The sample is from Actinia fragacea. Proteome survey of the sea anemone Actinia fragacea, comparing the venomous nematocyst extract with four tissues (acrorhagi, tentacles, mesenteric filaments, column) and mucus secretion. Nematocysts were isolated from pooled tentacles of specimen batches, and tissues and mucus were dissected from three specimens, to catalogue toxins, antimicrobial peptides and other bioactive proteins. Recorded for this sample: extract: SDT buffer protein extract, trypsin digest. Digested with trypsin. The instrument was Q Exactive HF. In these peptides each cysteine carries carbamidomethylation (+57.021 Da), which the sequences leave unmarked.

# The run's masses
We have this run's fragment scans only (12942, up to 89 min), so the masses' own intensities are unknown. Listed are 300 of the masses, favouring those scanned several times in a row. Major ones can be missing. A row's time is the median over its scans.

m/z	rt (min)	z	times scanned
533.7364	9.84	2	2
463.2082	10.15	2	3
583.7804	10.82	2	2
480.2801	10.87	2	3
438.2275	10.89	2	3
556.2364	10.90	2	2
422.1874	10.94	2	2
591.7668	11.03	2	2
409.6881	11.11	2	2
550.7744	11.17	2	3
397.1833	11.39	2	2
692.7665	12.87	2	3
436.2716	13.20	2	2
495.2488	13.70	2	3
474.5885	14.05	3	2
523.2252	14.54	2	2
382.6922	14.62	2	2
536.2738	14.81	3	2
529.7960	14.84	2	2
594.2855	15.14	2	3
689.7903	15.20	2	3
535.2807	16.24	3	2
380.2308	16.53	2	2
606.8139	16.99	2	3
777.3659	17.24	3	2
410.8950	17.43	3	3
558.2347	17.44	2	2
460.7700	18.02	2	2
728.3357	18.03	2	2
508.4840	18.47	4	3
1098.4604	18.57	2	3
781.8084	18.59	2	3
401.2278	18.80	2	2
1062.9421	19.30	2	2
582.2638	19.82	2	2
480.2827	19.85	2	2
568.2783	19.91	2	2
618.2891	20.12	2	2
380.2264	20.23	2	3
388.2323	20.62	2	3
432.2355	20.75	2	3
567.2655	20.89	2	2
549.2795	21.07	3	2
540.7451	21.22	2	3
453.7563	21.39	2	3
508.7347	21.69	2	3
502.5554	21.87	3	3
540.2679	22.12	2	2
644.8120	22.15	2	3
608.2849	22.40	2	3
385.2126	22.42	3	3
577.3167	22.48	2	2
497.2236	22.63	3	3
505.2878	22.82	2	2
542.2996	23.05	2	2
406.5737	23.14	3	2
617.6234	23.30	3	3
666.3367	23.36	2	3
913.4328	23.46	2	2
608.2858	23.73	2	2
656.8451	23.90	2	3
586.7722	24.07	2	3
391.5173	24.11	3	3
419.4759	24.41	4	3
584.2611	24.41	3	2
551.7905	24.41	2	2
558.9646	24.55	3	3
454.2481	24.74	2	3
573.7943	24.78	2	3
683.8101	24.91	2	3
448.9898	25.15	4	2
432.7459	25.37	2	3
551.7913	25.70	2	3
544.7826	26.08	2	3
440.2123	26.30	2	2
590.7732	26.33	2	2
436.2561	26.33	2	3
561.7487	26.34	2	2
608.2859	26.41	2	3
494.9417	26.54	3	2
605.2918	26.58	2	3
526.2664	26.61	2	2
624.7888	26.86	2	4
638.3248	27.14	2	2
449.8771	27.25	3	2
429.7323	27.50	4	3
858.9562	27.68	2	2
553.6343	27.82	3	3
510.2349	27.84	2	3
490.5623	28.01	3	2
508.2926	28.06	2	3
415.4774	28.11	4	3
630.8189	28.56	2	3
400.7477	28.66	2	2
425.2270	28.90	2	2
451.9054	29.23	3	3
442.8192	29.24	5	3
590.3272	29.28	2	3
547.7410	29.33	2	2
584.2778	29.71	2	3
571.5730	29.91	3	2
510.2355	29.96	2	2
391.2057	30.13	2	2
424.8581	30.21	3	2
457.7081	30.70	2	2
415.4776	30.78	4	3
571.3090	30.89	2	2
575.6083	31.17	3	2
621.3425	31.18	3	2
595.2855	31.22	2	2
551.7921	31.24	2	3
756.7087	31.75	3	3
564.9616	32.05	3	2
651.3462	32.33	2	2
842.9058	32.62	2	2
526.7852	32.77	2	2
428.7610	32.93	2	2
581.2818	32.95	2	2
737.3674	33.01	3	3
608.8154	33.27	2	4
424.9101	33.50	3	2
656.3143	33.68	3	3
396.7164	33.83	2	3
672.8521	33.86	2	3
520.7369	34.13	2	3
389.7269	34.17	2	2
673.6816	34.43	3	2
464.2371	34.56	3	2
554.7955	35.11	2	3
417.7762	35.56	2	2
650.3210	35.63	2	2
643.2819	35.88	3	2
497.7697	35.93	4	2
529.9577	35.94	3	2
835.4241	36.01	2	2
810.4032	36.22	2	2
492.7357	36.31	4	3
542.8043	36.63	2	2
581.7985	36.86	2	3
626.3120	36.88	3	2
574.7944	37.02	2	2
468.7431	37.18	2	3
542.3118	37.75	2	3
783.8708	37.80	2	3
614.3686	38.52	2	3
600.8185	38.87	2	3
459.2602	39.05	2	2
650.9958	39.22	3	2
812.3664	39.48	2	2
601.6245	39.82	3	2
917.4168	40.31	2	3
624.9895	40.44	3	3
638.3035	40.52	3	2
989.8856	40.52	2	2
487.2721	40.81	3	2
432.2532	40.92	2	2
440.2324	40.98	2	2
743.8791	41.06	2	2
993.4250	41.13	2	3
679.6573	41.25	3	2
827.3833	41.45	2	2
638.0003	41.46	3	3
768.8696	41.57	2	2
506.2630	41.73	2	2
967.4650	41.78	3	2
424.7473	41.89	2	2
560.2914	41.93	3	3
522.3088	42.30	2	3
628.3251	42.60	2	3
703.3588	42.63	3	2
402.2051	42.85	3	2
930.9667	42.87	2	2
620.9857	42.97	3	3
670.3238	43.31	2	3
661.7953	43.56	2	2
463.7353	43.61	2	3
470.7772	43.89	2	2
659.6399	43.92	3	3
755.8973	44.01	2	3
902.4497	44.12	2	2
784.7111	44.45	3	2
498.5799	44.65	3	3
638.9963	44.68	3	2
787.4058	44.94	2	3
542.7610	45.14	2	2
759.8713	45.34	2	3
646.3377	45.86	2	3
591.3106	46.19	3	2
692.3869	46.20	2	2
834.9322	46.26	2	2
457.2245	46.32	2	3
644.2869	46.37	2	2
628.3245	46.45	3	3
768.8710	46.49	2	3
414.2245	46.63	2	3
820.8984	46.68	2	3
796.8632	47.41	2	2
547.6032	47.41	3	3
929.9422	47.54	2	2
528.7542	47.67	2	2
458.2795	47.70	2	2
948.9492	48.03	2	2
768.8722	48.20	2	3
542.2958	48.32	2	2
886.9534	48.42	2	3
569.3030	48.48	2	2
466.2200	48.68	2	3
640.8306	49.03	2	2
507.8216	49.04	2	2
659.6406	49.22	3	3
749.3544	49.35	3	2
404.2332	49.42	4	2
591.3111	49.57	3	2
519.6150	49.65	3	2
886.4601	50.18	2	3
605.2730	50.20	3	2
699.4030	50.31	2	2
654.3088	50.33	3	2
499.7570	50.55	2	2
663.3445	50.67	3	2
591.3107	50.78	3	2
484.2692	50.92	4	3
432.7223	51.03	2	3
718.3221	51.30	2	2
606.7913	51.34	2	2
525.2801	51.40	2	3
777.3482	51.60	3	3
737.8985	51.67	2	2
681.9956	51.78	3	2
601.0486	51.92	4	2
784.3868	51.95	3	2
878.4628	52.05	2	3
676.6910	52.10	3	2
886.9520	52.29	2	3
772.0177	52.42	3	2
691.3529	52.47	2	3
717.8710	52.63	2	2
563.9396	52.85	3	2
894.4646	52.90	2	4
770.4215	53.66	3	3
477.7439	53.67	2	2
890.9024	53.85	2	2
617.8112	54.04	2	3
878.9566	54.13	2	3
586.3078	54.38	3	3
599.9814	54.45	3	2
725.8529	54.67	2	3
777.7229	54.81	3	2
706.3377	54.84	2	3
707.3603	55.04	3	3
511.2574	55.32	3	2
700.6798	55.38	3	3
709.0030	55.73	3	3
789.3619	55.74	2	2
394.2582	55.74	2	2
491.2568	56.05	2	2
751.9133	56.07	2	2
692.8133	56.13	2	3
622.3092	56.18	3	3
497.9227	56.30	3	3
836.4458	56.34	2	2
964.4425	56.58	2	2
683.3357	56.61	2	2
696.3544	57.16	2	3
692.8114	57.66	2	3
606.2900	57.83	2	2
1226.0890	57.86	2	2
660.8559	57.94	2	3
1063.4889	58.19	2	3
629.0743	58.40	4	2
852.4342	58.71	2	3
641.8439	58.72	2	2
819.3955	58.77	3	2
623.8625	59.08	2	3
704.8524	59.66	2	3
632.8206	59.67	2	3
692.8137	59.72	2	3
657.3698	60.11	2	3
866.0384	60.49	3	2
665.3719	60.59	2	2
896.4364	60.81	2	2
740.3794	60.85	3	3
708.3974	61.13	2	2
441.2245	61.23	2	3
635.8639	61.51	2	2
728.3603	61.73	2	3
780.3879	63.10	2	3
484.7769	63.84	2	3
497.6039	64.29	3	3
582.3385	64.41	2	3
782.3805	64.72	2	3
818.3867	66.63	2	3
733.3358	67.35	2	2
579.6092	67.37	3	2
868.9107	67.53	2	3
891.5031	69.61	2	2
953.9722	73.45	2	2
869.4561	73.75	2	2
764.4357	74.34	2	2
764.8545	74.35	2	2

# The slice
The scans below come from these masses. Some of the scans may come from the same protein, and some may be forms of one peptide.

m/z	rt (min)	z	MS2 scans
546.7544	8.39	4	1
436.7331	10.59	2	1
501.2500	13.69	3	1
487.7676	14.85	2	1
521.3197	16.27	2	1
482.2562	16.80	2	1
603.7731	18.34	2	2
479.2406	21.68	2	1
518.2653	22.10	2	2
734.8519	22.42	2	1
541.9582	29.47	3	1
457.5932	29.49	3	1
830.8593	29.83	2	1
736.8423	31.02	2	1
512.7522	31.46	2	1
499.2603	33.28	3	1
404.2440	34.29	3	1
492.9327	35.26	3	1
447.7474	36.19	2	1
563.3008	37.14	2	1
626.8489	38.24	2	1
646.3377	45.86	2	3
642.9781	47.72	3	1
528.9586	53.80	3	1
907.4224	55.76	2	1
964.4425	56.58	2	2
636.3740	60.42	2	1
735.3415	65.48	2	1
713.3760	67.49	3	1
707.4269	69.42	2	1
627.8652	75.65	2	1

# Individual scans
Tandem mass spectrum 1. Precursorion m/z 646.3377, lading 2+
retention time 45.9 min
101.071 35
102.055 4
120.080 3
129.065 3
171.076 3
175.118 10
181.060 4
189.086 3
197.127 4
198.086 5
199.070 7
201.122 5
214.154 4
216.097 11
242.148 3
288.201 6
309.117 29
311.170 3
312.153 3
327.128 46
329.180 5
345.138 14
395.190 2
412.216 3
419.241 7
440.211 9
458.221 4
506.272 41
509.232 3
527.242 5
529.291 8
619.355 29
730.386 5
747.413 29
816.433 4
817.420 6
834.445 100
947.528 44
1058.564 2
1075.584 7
Candidate: ESQLSQISMLR
ID confidence: 99%
Protein: Major antigen-like (LOC116302485, A0A6P8ILG1, Actinia tenebrosa)
Explained peaks:
- 834.445: y7
- 327.128: b3-H2O
- 947.528: y8
- 506.272: y4
- 101.071: immonium Q
- 619.355: y5
- 747.413: y6
- 345.138: b3
- 216.097: int(SQ)
- 175.118: y1
- 440.211: b4-H2O
- 529.291: y9-H2O²⁺
- 419.241: y3
- 199.070: b2-H2O
- 1075.584: y9
- 288.201: y2
- 817.420: y7-NH3
- 201.122: int(LS)
- 329.180: int(SQL)
- 527.242: b5-H2O
- 198.086: int(SQ-H2O)
- 730.386: y6-NH3
- 102.055: a1
- 816.433: y7-H2O
- 214.154: int(QL-CO)
- 458.221: b4
- 189.086: a2
- 311.170: int(SQL-H2O)
- 242.148: int(QL)
- 1058.564: y9-NH3

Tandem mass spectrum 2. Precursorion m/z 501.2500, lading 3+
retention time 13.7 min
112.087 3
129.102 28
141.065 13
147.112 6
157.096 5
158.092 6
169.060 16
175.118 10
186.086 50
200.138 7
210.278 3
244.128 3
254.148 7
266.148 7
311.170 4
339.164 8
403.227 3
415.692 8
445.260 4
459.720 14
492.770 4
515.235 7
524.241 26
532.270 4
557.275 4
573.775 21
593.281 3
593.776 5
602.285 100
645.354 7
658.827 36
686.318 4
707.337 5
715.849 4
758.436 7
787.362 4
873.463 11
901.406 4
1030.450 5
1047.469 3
Candidate: NALRIM[Oxidation]DPEGVDR
ID confidence: 80%
Lower-ranked matches: none of these, probability 20%
Protein: LOW QUALITY PROTEIN: uncharacterized protein LOC116308840 (LOC116308840, A0A6P8J635, Actinia tenebrosa), if the peptide is right
Explained peaks:
- 602.285: y10²⁺
- 186.086: b2
- 658.827: y11²⁺
- 129.102: int(GV-CO)
- 524.241: y9²⁺
- 169.060: b2-NH3
- 175.118: y1
- 515.235: y9-H2O²⁺
- 158.092: a2
- 1030.450: y9-NH3
- 593.776: y10-NH3²⁺
- 157.096: int(GV)
- 787.362: y7
- 557.275: b10²⁺
- 112.087: immonium R-NH3
- 593.281: y10-H2O²⁺
- 1047.469: y9

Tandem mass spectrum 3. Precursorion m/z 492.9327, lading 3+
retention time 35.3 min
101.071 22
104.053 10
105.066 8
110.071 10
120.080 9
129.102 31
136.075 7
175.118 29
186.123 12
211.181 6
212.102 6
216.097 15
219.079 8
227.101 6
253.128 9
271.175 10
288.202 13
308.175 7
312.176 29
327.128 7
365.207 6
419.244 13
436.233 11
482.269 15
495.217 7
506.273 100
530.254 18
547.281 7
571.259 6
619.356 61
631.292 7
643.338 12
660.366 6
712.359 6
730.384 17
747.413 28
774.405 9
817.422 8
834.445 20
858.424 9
Against scan 1, the neutral mass is about 185.12 Da heavier. The peaks in common include scan 1's y1, y2, y3, y4, y5, y6 and y7. Moved by the same mass: scan 1's b3 to 530.254 (b5 here), b4 to 643.338 (b6 here).
Candidate: GKESQLSQISMLR
ID confidence: 99%
Protein: Major antigen-like (LOC116302485, A0A6P8ILG1, Actinia tenebrosa)
Explained peaks:
- 506.273: y4
- 619.356: y5
- 175.118: y1
- 747.413: y6
- 101.071: immonium Q
- 834.445: y7
- 530.254: b5
- 730.384: y6-NH3
- 216.097: int(SQ)
- 419.244: y3
- 288.202: y2
- 186.123: b2
- 643.338: b6
- 104.053: immonium M
- 271.175: y2-NH3
- 858.424: b8
- 817.422: y7-NH3
- 219.079: int(SM)
- 365.207: y6-H2O²⁺
- 712.359: b7-H2O

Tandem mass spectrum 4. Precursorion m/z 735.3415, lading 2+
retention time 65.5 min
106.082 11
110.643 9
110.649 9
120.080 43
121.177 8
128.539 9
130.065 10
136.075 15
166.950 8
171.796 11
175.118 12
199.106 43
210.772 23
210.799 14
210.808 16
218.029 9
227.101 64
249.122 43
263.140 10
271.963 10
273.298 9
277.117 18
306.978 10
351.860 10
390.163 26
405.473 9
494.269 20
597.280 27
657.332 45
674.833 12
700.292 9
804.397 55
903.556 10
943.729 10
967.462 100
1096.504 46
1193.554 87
Candidate: FEPEYFYAFTR
ID confidence: 99%
Protein: Uncharacterized protein LOC116287747 (LOC116287747, A0A6P8H1M2, Actinia tenebrosa)
Explained peaks:
- 967.462: y7
- 1193.554: y9
- 227.101: int(EP)
- 804.397: y6
- 1096.504: y8
- 657.332: y5
- 199.106: int(EP-CO)
- 120.080: immonium F
- 249.122: a2
- 597.280: y9²⁺
- 390.163: int(PEY)
- 494.269: y4
- 277.117: b2
- 136.075: immonium Y
- 175.118: y1
- 700.292: int(PEYFY)

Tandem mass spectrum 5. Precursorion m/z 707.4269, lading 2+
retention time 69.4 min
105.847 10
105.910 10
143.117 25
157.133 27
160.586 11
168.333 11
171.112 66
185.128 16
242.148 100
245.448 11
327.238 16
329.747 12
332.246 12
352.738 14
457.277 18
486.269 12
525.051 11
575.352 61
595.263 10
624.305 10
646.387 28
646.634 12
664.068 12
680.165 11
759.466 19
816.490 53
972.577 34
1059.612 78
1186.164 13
Candidate: GIAISGVGLAPFALK
ID confidence: 99%
Protein: Cholinesterase 2-like (LOC116287340, A0A6P8HBK9, Actinia tenebrosa)
Explained peaks:
- 242.148: b3
- 1059.612: y11
- 171.112: b2
- 575.352: y5
- 816.490: y8
- 972.577: y10
- 646.387: y6
- 157.133: int(IA-CO)
- 143.117: a2
- 759.466: y7
- 185.128: int(IA)

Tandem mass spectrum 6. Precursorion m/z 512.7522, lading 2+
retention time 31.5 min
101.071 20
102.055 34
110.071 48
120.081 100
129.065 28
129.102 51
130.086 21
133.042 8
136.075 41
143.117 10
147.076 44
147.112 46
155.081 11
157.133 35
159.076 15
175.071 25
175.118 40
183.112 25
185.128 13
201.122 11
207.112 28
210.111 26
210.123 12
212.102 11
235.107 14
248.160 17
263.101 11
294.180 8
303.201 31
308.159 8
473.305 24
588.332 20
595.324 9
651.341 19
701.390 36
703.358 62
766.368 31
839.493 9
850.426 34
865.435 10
Candidate: SSFDDGIGVK
ID confidence: 99%
Protein: Xylose isomerase (LOC116290900, A0A6P8HMK7, Actinia tenebrosa)
Explained peaks:
- 120.081: immonium F
- 703.358: y7
- 129.102: y1-H2O
- 147.112: y1
- 147.076: a2
- 850.426: y8
- 303.201: y3
- 175.071: b2
- 473.305: y5
- 130.086: y1-NH3
- 588.332: y6

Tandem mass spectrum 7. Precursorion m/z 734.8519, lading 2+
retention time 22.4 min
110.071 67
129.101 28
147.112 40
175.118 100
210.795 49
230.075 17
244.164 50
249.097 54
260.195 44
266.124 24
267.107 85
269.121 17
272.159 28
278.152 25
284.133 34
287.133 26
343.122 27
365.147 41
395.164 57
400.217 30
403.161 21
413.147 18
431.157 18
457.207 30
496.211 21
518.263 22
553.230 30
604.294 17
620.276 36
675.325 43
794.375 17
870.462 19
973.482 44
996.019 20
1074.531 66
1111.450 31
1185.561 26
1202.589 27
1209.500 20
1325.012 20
Candidate: [Acetyl]-SHQTGIQANDDLK
ID confidence: 99%
Protein: Twinfilin (LOC116298198, A0A6P8I3L8, Actinia tenebrosa)
Explained peaks:
- 267.107: b2
- 110.071: immonium H
- 1074.531: y10
- 395.164: b3
- 249.097: b2-H2O
- 973.482: y9
- 260.195: y2
- 675.325: y6
- 147.112: y1
- 553.230: b5
- 400.217: int(QTGI)
- 272.159: int(TGI)
- 129.101: y1-H2O
- 1202.589: y11
- 1185.561: y11-NH3
- 287.133: int(QTG)
- 266.124: int(HQ)
- 496.211: b4
- 1209.500: b11
- 794.375: b7
- 269.121: int(QTG-H2O)
- 604.294: y5
- 230.075: int(ND)

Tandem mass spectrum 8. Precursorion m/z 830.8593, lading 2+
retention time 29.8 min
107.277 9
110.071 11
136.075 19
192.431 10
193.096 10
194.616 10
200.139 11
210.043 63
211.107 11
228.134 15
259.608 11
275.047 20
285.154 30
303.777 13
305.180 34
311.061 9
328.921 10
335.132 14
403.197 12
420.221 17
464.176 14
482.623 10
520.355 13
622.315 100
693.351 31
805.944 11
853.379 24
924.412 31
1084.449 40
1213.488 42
Candidate: INGYECACAPGYTGK
ID confidence: 99%
Protein: Fibropellin-1-like (LOC116291536, A0A6P8HDS9, Actinia tenebrosa)
Explained peaks:
- 622.315: y6
- 1213.488: y11
- 1084.449: y10
- 305.180: y3
- 924.412: y9
- 693.351: y7
- 285.154: b3
- 853.379: y8
- 136.075: immonium Y
- 228.134: b2
- 335.132: int(NGY)
- 464.176: int(NGYE)
- 211.107: b2-NH3
- 200.139: a2

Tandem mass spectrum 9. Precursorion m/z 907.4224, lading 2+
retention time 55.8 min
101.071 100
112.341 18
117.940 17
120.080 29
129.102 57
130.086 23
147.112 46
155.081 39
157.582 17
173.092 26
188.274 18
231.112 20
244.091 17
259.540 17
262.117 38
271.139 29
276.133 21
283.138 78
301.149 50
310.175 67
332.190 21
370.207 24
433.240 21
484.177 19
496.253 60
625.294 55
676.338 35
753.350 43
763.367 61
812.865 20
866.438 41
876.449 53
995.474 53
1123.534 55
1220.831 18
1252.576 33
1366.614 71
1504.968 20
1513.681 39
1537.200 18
Candidate: ATQFNEQELQEWYK
ID confidence: 99%
Protein: Neurocalcin homolog isoform X1 (LOC116305731, A0A6P8IWQ5, Actinia tenebrosa)
Explained peaks:
- 101.071: immonium Q
- 283.138: b3-H2O
- 1366.614: y10
- 310.175: y2
- 496.253: y3
- 129.102: y1-H2O
- 625.294: y4
- 1123.534: y8
- 995.474: y7
- 301.149: b3
- 147.112: y1
- 753.350: y5
- 866.438: y6
- 155.081: b2-H2O
- 1513.681: y11
- 262.117: int(FN)
- 1252.576: y9
- 120.080: immonium F
- 173.092: b2
- 130.086: y1-NH3
- 276.133: int(QF)
- 812.865: y12-NH3²⁺
- 244.091: int(NE)

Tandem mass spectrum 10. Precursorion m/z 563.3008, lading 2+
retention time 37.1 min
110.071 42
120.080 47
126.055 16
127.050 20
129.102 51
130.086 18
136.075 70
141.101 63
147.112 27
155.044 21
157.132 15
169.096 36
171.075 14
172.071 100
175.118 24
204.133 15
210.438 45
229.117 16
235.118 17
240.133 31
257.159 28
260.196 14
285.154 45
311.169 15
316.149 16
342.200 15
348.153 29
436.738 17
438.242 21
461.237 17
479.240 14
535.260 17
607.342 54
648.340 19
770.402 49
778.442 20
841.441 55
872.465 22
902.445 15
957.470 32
Candidate: GNIAYPSYIK
ID confidence: 99%
Protein: Membrane metallo-endopeptidase-like 1 isoform X1 (LOC116303694, A0A6P8ISC1, Actinia tenebrosa)
Explained peaks:
- 172.071: b2
- 136.075: immonium Y
- 841.441: y7
- 607.342: y5
- 129.102: y1-H2O
- 770.402: y6
- 285.154: b3
- 348.153: int(YPS)
- 257.159: a3
- 147.112: y1
- 155.044: b2-NH3
- 130.086: y1-NH3
- 461.237: int(PSYI)
- 260.196: y2

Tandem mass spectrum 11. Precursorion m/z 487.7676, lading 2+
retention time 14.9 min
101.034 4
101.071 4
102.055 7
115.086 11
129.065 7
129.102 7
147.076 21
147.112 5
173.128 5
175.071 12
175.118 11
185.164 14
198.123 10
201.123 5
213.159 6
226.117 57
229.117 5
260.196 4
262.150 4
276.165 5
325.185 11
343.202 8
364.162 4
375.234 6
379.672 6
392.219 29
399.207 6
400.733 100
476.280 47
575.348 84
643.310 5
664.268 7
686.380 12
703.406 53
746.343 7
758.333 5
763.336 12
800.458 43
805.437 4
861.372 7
Candidate: SSPQVTVTR
ID confidence: 99%
Protein: Major antigen-like (LOC116302485, A0A6P8ILG1, Actinia tenebrosa)
Explained peaks:
- 400.733: y7²⁺
- 575.348: y5
- 226.117: int(PQ)
- 703.406: y6
- 476.280: y4
- 800.458: y7
- 392.219: y7-NH3²⁺
- 147.076: a2
- 175.071: b2
- 686.380: y6-NH3
- 175.118: y1
- 325.185: int(PQV)
- 198.123: int(PQ-CO)
- 343.202: y6-H2O²⁺
- 375.234: y3
- 276.165: y2
- 201.123: int(VT)
- 173.128: int(VT-CO)
- 101.071: immonium Q

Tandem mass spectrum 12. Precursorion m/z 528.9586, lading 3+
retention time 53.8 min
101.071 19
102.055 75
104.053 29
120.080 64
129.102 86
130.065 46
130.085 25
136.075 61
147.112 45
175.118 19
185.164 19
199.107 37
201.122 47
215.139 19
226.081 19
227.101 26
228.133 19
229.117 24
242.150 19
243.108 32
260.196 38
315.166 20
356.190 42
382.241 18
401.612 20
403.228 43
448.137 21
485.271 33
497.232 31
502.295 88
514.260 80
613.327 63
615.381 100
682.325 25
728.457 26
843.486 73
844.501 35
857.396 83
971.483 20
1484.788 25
Candidate: KADAQVEDLLNQLK
ID confidence: 99%
Protein: Major antigen-like (LOC116302485, A0A6P8ILG1, Actinia tenebrosa)
Explained peaks:
- 615.381: y5
- 502.295: y4
- 129.102: y1-H2O
- 857.396: b8
- 514.260: b5
- 102.055: immonium E
- 843.486: y7
- 613.327: b6
- 201.122: int(VE-CO)
- 147.112: y1
- 356.190: int(LNQ)
- 260.196: y2
- 485.271: y4-NH3
- 243.108: int(NQ)
- 497.232: b5-NH3
- 728.457: y6
- 130.085: y1-NH3
- 229.117: int(VE)
- 315.166: b3
- 228.133: int(QV)
- 101.071: immonium Q
- 242.150: int(QL)

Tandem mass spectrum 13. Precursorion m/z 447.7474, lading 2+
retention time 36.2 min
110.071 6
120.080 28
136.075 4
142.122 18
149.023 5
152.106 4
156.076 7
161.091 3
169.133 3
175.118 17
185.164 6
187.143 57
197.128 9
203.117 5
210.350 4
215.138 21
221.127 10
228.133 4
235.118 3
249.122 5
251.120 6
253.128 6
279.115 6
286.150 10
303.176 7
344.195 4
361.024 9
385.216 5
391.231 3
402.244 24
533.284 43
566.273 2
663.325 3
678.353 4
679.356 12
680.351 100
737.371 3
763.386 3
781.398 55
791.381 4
Candidate: unassigned

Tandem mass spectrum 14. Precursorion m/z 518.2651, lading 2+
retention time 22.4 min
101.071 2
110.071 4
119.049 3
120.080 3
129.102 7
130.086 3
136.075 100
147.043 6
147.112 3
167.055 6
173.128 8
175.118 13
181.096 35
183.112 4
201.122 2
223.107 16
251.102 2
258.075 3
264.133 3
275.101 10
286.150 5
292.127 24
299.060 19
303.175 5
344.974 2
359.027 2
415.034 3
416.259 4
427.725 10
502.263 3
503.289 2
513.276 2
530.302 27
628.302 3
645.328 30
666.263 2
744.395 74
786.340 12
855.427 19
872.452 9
Candidate: YQVDNLQR
ID confidence: 99%
Protein: Major antigen-like (LOC116302485, A0A6P8ILG1, Actinia tenebrosa)
Explained peaks:
- 136.075: immonium Y
- 744.395: y6
- 645.328: y5
- 530.302: y4
- 292.127: b2
- 855.427: y7-NH3
- 175.118: y1
- 275.101: b2-NH3
- 427.725: y7-H2O²⁺
- 872.452: y7
- 303.175: y2
- 286.150: y2-NH3
- 416.259: y3
- 628.302: y5-NH3
- 264.133: a2
- 101.071: immonium Q
- 513.276: y4-NH3

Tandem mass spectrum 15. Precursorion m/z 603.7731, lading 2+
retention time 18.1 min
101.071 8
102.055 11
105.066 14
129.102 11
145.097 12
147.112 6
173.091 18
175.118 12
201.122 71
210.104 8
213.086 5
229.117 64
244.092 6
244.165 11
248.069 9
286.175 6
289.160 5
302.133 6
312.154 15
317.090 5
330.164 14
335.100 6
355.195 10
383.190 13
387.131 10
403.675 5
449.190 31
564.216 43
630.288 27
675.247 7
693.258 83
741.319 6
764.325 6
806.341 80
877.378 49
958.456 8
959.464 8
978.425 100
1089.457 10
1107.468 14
Candidate: VETALEDCNR
ID confidence: 99%
Protein: Major antigen-like (LOC116302485, A0A6P8ILG1, Actinia tenebrosa)
Explained peaks:
- 978.425: y8
- 693.258: y5
- 806.341: y6
- 201.122: a2
- 229.117: b2
- 877.378: y7
- 564.216: y4
- 449.190: y3
- 173.091: int(TA)
- 312.154: b3-H2O
- 330.164: b3
- 1107.468: y9
- 383.190: b4-H2O
- 145.097: int(TA-CO)
- 175.118: y1
- 102.055: immonium E
- 1089.457: y9-H2O
- 675.247: y5-H2O
- 286.175: int(TAL)
- 302.133: int(ETA)
- 289.160: y2
- 403.675: y6²⁺

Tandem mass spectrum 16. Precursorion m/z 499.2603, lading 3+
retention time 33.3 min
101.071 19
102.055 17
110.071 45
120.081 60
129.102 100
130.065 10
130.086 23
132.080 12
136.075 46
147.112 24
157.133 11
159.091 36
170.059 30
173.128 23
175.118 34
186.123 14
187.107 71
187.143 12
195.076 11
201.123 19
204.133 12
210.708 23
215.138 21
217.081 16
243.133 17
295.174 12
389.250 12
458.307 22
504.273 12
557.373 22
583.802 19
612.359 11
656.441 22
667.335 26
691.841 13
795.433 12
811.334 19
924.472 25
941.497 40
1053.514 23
Candidate: LSEIEEKYDLTR
ID confidence: 99%
Protein: Major antigen-like (LOC116302485, A0A6P8ILG1, Actinia tenebrosa)
Explained peaks:
- 136.075: immonium Y
- 175.118: y1
- 667.335: y5
- 924.472: y7
- 173.128: a2
- 1053.514: y8
- 583.802: y9²⁺
- 201.123: b2
- 102.055: immonium E
- 186.123: y3-H2O²⁺
- 691.841: y11²⁺
- 795.433: y6
- 389.250: y3
- 504.273: y4

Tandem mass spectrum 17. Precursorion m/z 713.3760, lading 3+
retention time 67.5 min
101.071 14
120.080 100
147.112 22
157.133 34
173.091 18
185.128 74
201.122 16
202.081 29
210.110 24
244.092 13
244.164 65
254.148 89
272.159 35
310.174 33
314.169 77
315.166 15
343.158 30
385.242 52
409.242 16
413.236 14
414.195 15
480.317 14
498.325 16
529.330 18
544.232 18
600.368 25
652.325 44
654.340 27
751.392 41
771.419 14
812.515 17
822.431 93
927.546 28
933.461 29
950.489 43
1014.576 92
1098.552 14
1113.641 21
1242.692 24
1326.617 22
Candidate: TTVLLGNINDFQAVNEVYK
ID confidence: 90%
Protein: 2-iminobutanoate/2-iminopropanoate deaminase-like isoform X2 (LOC116288938, A0A6P8HGF7, Actinia tenebrosa)
Explained peaks:
- 120.080: immonium F
- 822.431: y7
- 652.325: y5
- 950.489: y8
- 751.392: y6
- 310.174: y2
- 343.158: int(IND)
- 933.461: y8-NH3
- 1326.617: y11
- 147.112: y1
- 409.242: y3
- 414.195: int(AVNE)
- 101.071: immonium Q

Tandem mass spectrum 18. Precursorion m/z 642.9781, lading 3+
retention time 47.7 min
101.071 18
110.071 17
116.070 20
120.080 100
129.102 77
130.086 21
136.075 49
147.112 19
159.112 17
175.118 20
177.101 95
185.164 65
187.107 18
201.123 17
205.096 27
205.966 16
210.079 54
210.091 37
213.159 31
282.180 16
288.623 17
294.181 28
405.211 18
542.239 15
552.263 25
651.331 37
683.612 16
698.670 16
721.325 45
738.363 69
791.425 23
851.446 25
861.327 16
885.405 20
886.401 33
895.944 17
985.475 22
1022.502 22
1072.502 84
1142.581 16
Candidate: GFLKDCPSGNLSVEEFK
ID confidence: 99%
Protein: Neurocalcin homolog isoform X1 (LOC116305731, A0A6P8IWQ5, Actinia tenebrosa)
Explained peaks:
- 120.080: immonium F
- 177.101: a2
- 129.102: y1-H2O
- 738.363: y6
- 721.325: b6
- 651.331: y5
- 294.181: y2
- 205.096: b2
- 851.446: y7
- 552.263: y4
- 1022.502: y9
- 130.086: y1-NH3
- 147.112: y1
- 405.211: y3-H2O
- 187.107: int(SV)
- 159.112: int(SV-CO)
- 201.123: int(LS)

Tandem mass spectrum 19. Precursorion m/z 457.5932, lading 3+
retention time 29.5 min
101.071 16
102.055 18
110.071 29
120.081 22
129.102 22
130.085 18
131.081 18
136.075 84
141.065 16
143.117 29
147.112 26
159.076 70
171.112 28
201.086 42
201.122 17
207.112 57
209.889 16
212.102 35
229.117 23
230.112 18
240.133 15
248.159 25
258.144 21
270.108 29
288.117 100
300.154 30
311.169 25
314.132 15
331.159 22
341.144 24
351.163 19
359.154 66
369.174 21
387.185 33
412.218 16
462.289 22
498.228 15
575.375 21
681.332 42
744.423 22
Candidate: TTHASLGQLTLTK
ID confidence: 90%
Protein: Carbonic anhydrase (LOC116293598, A0A6P8HPC0, Actinia tenebrosa)
Explained peaks:
- 110.071: immonium H
- 147.112: y1
- 248.159: y2
- 462.289: y4
- 129.102: y1-H2O
- 575.375: y5
- 130.085: y1-NH3
- 101.071: immonium Q
- 498.228: b5

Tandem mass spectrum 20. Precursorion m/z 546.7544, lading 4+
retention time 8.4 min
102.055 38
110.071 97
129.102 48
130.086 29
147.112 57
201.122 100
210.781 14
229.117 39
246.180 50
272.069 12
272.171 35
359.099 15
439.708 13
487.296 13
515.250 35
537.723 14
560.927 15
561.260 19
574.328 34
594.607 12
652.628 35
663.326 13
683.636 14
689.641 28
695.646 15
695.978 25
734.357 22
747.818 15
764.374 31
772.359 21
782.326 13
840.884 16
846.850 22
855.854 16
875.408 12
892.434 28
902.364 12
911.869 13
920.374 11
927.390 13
Candidate: VESSTHETFHHQTSNSEVK
ID confidence: 99%
Protein: Lethal(2) giant larvae protein homolog 1-like isoform X1 (LOC116296285, A0A6P8I5D4, Actinia tenebrosa)
Explained peaks:
- 201.122: a2
- 110.071: immonium H
- 147.112: y1
- 246.180: y2
- 129.102: y1-H2O
- 229.117: b2
- 102.055: immonium E
- 515.250: y9²⁺
- 652.628: y17³⁺
- 764.374: y7
- 130.086: y1-NH3
- 892.434: y8
- 695.978: y18³⁺ iso1
- 772.359: y13²⁺
- 561.260: y14³⁺ iso1
- 840.884: y14²⁺
- 695.646: y18³⁺
- 560.927: y14³⁺
- 663.326: y6
- 594.607: y15³⁺
- 875.408: y8-NH3

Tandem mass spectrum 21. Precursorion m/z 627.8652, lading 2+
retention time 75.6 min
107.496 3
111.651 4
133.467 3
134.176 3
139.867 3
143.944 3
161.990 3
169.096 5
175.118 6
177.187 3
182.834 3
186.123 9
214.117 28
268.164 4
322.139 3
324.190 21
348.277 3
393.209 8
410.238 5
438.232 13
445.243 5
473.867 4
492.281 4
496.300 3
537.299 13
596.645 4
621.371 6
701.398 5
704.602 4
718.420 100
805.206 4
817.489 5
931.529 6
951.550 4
Candidate: [Gln->pyro-Glu]-QLVNVPSFIVR
ID confidence: 99%
Protein: Small ribosomal subunit protein uS4 (LOC116298880, A0A6P8I5V0, Actinia tenebrosa)
Explained peaks:
- 718.420: y6
- 214.117: int(VN)
- 324.190: b3
- 537.299: b5
- 438.232: b4
- 186.123: int(VN-CO)
- 621.371: y5
- 931.529: y8
- 175.118: y1
- 817.489: y7
- 410.238: a4
- 445.243: int(PSFI)
- 701.398: y6-NH3

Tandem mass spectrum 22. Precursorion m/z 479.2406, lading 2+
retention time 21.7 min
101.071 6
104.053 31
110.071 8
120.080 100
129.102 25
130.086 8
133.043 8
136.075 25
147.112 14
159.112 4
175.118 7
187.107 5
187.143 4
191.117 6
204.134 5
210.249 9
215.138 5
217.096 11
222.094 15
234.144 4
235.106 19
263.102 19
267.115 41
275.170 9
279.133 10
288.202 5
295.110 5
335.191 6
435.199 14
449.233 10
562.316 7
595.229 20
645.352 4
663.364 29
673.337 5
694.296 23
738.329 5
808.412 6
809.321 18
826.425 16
Candidate: MYTLNTSK
ID confidence: 99%
Protein: Lethal(2) giant larvae protein homolog 1-like isoform X1 (LOC116296285, A0A6P8I5D4, Actinia tenebrosa)
Explained peaks:
- 267.115: a2
- 104.053: immonium M
- 663.364: y6
- 136.075: immonium Y
- 129.102: y1-H2O
- 826.425: y7
- 147.112: y1
- 449.233: y4
- 130.086: y1-NH3
- 562.316: y5
- 335.191: y3
- 808.412: y7-H2O
- 295.110: b2
- 234.144: y2
- 645.352: y6-H2O

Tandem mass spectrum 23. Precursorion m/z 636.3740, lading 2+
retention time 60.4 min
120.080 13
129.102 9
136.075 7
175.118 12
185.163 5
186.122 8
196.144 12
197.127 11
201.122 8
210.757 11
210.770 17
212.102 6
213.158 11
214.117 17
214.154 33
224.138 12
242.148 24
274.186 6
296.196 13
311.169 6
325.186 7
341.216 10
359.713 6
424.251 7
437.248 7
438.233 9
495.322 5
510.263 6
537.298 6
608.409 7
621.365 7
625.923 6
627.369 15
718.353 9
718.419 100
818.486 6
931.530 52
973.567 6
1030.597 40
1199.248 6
Compared with scan 21, this peptide measures about 17.02 Da heavier. Recurring here: scan 21's y1, y5, y6 and y8. Moved by the same mass: scan 21's b3 to 341.216.
Candidate: QLVNVPSFIVR
ID confidence: 90%
Protein: Small ribosomal subunit protein uS4 (LOC116298880, A0A6P8I5V0, Actinia tenebrosa)
Explained peaks:
- 718.419: y6
- 931.530: y8
- 1030.597: y9
- 214.154: a2
- 242.148: b2
- 214.117: int(VN)
- 627.369: p-H2O²⁺
- 120.080: immonium F
- 224.138: b2-H2O
- 175.118: y1
- 213.158: int(LV)
- 197.127: int(VP)
- 341.216: b3
- 438.233: b4-NH3
- 186.122: int(VN-CO)
- 437.248: b4-H2O
- 621.365: y5
- 359.713: y6²⁺
- 311.169: int(NVP)
- 274.186: y2
- 537.298: b5-NH3
- 185.163: int(LV-CO)

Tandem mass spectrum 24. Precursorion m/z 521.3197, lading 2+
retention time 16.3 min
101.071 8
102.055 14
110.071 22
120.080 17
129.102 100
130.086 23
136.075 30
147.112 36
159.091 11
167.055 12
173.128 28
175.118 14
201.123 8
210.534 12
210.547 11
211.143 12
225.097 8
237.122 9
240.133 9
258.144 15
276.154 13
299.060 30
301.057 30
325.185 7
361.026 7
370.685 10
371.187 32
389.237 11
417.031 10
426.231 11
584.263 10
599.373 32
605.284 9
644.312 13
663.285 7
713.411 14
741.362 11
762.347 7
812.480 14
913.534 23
Candidate: KTVNPLIEK
ID confidence: 99%
Protein: 60S ribosomal protein L7a (LOC116298215, A0A6P8I3M9, Actinia tenebrosa)
Explained peaks:
- 129.102: y1-H2O
- 147.112: y1
- 599.373: y5
- 913.534: y8
- 130.086: y1-NH3
- 258.144: y2-H2O
- 812.480: y7
- 713.411: y6
- 102.055: immonium E
- 276.154: y2
- 426.231: b4-NH3
- 389.237: y3
- 325.185: int(NPL)

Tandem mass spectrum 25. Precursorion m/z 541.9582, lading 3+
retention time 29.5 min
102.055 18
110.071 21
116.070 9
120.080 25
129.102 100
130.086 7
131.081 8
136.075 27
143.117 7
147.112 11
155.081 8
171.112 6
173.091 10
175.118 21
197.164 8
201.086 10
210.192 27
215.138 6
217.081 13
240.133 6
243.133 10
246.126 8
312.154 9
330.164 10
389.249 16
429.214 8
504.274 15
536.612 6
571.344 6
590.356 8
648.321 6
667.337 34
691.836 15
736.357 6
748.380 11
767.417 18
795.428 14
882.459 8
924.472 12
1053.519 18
Compared with scan 16, the neutral mass is about 128.09 Da heavier. The peaks in common include scan 16's y1, y3, y4, y5, y6, y7, y8 and y11²⁺.
Candidate: KLSEIEEKYDLTR
ID confidence: 99%
Protein: Major antigen-like (LOC116302485, A0A6P8ILG1, Actinia tenebrosa)
Explained peaks:
- 667.337: y5
- 136.075: immonium Y
- 175.118: y1
- 1053.519: y8
- 102.055: immonium E
- 389.249: y3
- 691.836: y11²⁺
- 504.274: y4
- 795.428: y6
- 924.472: y7
- 748.380: y12²⁺
- 330.164: int(LSE)
- 312.154: int(LSE-H2O)
- 571.344: b5
- 648.321: y10²⁺

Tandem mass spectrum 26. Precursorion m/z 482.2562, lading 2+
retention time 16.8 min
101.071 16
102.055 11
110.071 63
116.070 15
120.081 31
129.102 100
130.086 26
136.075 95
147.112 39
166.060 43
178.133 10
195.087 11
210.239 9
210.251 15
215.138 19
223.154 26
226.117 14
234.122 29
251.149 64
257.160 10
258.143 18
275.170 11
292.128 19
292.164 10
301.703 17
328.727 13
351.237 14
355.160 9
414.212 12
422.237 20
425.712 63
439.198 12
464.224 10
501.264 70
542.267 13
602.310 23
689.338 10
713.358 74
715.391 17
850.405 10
Candidate: LHYQFQK
ID confidence: 99%
Protein: Proteasome subunit beta (LOC116296427, A0A6P8HV76, Actinia tenebrosa)
Explained peaks:
- 129.102: y1-H2O
- 136.075: immonium Y
- 713.358: y5
- 251.149: b2
- 425.712: y6²⁺
- 110.071: immonium H
- 147.112: y1
- 120.081: immonium F
- 223.154: a2
- 130.086: y1-NH3
- 422.237: y3
- 292.128: int(YQ)
- 258.143: y2-NH3
- 101.071: immonium Q
- 542.267: b4
- 414.212: b3
- 439.198: int(YQF)
- 275.170: y2
- 257.160: y2-H2O
- 689.338: b5

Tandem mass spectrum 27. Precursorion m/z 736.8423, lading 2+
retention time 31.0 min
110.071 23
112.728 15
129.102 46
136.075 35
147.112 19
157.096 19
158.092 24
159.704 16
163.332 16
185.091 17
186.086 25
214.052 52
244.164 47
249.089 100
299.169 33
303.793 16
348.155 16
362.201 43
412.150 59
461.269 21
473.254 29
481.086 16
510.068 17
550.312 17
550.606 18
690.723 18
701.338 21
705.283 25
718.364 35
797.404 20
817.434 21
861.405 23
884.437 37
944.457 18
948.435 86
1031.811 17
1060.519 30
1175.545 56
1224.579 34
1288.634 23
Candidate: TM[Oxidation]YISGQLGM[Oxidation]DPK
ID confidence: 99%
Protein: 2-iminobutanoate/2-iminopropanoate deaminase-like isoform X2 (LOC116288938, A0A6P8HGF7, Actinia tenebrosa)
Explained peaks:
- 249.089: b2
- 948.435: y9
- 412.150: b3
- 244.164: y2
- 129.102: y1-H2O
- 884.437: y9-CH4SO
- 136.075: immonium Y
- 1224.579: y11
- 299.169: int(GQL)
- 861.405: y8
- 797.404: y8-CH4SO
- 147.112: y1
- 185.091: b2-CH4SO
- 348.155: b3-CH4SO

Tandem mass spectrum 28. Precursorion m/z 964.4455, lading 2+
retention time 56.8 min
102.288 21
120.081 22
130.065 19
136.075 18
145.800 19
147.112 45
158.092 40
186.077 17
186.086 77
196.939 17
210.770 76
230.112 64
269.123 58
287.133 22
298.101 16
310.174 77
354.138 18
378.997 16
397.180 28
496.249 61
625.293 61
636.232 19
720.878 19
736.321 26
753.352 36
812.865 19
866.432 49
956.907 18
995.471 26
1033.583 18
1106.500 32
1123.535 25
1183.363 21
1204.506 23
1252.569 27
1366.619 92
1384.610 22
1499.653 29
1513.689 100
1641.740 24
Compared with scan 9, this peptide measures about 114.05 Da heavier. The peaks in common include that scan's y4, y5, y6, y7, y8, y9, y10 and y11. Shifted by that mass: scan 9's b2 to 287.133 (b3 here).
Candidate: NATQFNEQELQEWYK
ID confidence: 99%
Protein: Neurocalcin homolog isoform X1 (LOC116305731, A0A6P8IWQ5, Actinia tenebrosa)
Explained peaks:
- 1513.689: y11
- 1366.619: y10
- 310.174: y2
- 186.086: b2
- 230.112: int(TQ)
- 496.249: y3
- 625.293: y4
- 269.123: b3-H2O
- 866.432: y6
- 147.112: y1
- 158.092: a2
- 753.352: y5
- 1106.500: y8-NH3
- 397.180: b4-H2O
- 1252.569: y9
- 736.321: y5-NH3
- 995.471: y7
- 1123.535: y8
- 1641.740: y12
- 287.133: b3
- 120.081: immonium F
- 812.865: y12-NH3²⁺
- 136.075: immonium Y

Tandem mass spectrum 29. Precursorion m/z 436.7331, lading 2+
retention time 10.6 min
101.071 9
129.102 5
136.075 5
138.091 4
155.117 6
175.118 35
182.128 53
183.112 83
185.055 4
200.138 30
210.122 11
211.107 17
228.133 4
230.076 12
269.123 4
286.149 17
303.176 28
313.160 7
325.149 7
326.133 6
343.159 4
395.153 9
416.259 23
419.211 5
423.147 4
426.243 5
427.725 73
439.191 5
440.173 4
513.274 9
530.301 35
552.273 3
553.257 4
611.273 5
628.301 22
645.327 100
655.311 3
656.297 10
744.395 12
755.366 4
Relative to scan 14, the neutral mass is about 163.06 Da lighter. The peaks in common include scan 14's y1, y2, y3, y4, y5 and y6.
Candidate: QVDNLQR
ID confidence: 99%
Protein: Major antigen-like (LOC116302485, A0A6P8ILG1, Actinia tenebrosa)
Explained peaks:
- 645.327: y5
- 427.725: p-H2O²⁺
- 175.118: y1
- 530.301: y4
- 200.138: a2
- 303.176: y2
- 416.259: y3
- 628.301: y5-NH3
- 211.107: b2-NH3
- 286.149: y2-NH3
- 744.395: y6
- 230.076: int(DN)
- 210.122: b2-H2O
- 101.071: a1
- 513.274: y4-NH3
- 325.149: b3-H2O
- 326.133: b3-NH3
- 439.191: b4-H2O
- 228.133: b2
- 440.173: b4-NH3
- 553.257: b5-NH3
- 343.159: b3
- 552.273: b5-H2O

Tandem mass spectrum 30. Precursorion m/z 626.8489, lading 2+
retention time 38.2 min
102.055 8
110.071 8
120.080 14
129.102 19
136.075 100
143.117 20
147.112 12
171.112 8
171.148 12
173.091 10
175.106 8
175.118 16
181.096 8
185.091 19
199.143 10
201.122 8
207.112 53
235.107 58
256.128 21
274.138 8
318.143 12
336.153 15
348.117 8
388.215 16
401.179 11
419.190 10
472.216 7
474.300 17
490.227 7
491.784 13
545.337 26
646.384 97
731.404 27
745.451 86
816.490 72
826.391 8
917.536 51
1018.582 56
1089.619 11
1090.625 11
Candidate: YATTAVTASVLR
ID confidence: 99%
Protein: Aspartyl aminopeptidase (LOC116295452, A0A6P8HRV8, Actinia tenebrosa)
Explained peaks:
- 136.075: immonium Y
- 646.384: y6
- 745.451: y7
- 816.490: y8
- 235.107: b2
- 1018.582: y10
- 207.112: a2
- 917.536: y9
- 545.337: y5
- 256.128: int(ATT-H2O)
- 143.117: int(AV-CO)
- 474.300: y4
- 175.118: y1
- 336.153: b3
- 318.143: b3-H2O
- 1090.625: y11 iso1
- 1089.619: y11
- 419.190: b4-H2O
- 173.091: int(AT)
- 201.122: int(VT)
- 171.112: int(AV)
- 274.138: int(ATT)
- 490.227: b5-H2O

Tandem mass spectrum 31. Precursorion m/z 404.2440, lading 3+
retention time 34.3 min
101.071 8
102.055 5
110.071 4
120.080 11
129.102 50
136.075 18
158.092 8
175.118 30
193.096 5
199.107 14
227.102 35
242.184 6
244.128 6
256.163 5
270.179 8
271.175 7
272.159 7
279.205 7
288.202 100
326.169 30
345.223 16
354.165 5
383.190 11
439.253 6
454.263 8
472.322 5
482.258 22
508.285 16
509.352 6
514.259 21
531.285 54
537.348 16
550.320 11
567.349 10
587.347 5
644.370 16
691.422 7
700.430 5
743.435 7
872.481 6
Candidate: LKPEVLQDLR
ID confidence: 98%
Protein: a variant or close relative of Neurocalcin homolog isoform X1 (LOC116305731, A0A6P8IWQ5, Actinia tenebrosa)
Explained peaks:
- 288.202: y2
- 531.285: y4
- 227.102: int(PE)
- 326.169: int(PEV)
- 175.118: y1
- 514.259: y4-NH3
- 644.370: y5
- 199.107: int(PE-CO)
- 550.320: b5-NH3
- 567.349: b5
- 454.263: int(KPEV)
- 158.092: y1-NH3
- 101.071: immonium Q
- 743.435: y6
- 271.175: y2-NH3
- 439.253: int(PEVL)
- 872.481: y7
- 242.184: b2
- 102.055: immonium E

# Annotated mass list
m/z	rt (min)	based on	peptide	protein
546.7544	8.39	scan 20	VESSTHETFHHQTSNSEVK	Lethal(2) giant larvae protein homolog 1-like isoform X1 (A0A6P8I5D4)
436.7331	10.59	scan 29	QVDNLQR	Major antigen-like (A0A6P8ILG1)
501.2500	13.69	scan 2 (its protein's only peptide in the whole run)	NALRIM[Oxidation]DPEGVDR (uncertain)	LOW QUALITY PROTEIN: uncharacterized protein LOC116308840 (A0A6P8J635), if the peptide is right (rests on one peptide)
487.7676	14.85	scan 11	SSPQVTVTR	Major antigen-like (A0A6P8ILG1)
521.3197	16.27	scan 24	KTVNPLIEK	60S ribosomal protein L7a (A0A6P8I3M9)
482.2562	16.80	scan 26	LHYQFQK	Proteasome subunit beta (A0A6P8HV76)
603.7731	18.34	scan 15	VETALEDCNR	Major antigen-like (A0A6P8ILG1)
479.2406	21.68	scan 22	MYTLNTSK	Lethal(2) giant larvae protein homolog 1-like isoform X1 (A0A6P8I5D4)
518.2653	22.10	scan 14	YQVDNLQR	Major antigen-like (A0A6P8ILG1)
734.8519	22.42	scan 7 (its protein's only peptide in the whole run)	[Acetyl]-SHQTGIQANDDLK	Twinfilin (A0A6P8I3L8) (rests on one peptide)
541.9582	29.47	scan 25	KLSEIEEKYDLTR	Major antigen-like (A0A6P8ILG1)
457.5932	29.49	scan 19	TTHASLGQLTLTK	Carbonic anhydrase (A0A6P8HPC0)
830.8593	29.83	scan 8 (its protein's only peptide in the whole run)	INGYECACAPGYTGK	Fibropellin-1-like (A0A6P8HDS9) (rests on one peptide)
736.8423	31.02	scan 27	TM[Oxidation]YISGQLGM[Oxidation]DPK	2-iminobutanoate/2-iminopropanoate deaminase-like isoform X2 (A0A6P8HGF7)
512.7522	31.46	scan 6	SSFDDGIGVK	Xylose isomerase (A0A6P8HMK7)
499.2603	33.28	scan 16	LSEIEEKYDLTR	Major antigen-like (A0A6P8ILG1)
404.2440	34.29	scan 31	LKPEVLQDLR	a variant or close relative of Neurocalcin homolog isoform X1 (A0A6P8IWQ5)
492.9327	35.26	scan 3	GKESQLSQISMLR	Major antigen-like (A0A6P8ILG1)
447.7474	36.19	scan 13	not assigned	-
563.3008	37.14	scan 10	GNIAYPSYIK	Membrane metallo-endopeptidase-like 1 isoform X1 (A0A6P8ISC1)
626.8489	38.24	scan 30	YATTAVTASVLR	Aspartyl aminopeptidase (A0A6P8HRV8)
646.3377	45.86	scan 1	ESQLSQISMLR	Major antigen-like (A0A6P8ILG1)
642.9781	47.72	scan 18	GFLKDCPSGNLSVEEFK	Neurocalcin homolog isoform X1 (A0A6P8IWQ5)
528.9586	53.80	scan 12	KADAQVEDLLNQLK	Major antigen-like (A0A6P8ILG1)
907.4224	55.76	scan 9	ATQFNEQELQEWYK	Neurocalcin homolog isoform X1 (A0A6P8IWQ5)
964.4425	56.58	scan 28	NATQFNEQELQEWYK	Neurocalcin homolog isoform X1 (A0A6P8IWQ5)
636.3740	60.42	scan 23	QLVNVPSFIVR	Small ribosomal subunit protein uS4 (A0A6P8I5V0)
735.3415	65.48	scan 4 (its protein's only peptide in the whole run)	FEPEYFYAFTR	Uncharacterized protein LOC116287747 (A0A6P8H1M2) (rests on one peptide)
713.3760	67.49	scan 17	TTVLLGNINDFQAVNEVYK	2-iminobutanoate/2-iminopropanoate deaminase-like isoform X2 (A0A6P8HGF7)
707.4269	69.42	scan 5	GIAISGVGLAPFALK	Cholinesterase 2-like (A0A6P8HBK9)
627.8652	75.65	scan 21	[Gln->pyro-Glu]-QLVNVPSFIVR	Small ribosomal subunit protein uS4 (A0A6P8I5V0)

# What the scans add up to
- Scans 1, 3, 11, 12, 14, 15, 16, 25 and 29: 9 peptides of Major antigen-like (LOC116302485, A0A6P8ILG1, Actinia tenebrosa). These scans cover residues 2610-2622, 2670-2692, 2694-2707, 2718-2725 and 2742-2750 of its 2835 residues.
- Scans 9, 18, 28 and 31: 4 peptides of Neurocalcin homolog isoform X1 (LOC116305731, A0A6P8IWQ5, Actinia tenebrosa) or of its close relatives.
- Scans 17 and 27: 2 peptides of 2-iminobutanoate/2-iminopropanoate deaminase-like isoform X2 (LOC116288938, A0A6P8HGF7, Actinia tenebrosa). These scans cover residues 38-50 and 87-105 of its 143 residues.
- Scans 20 and 22: 2 peptides of Lethal(2) giant larvae protein homolog 1-like isoform X1 (LOC116296285, A0A6P8I5D4, Actinia tenebrosa). These scans cover residues 453-460 and 1055-1073 of its 1192 residues.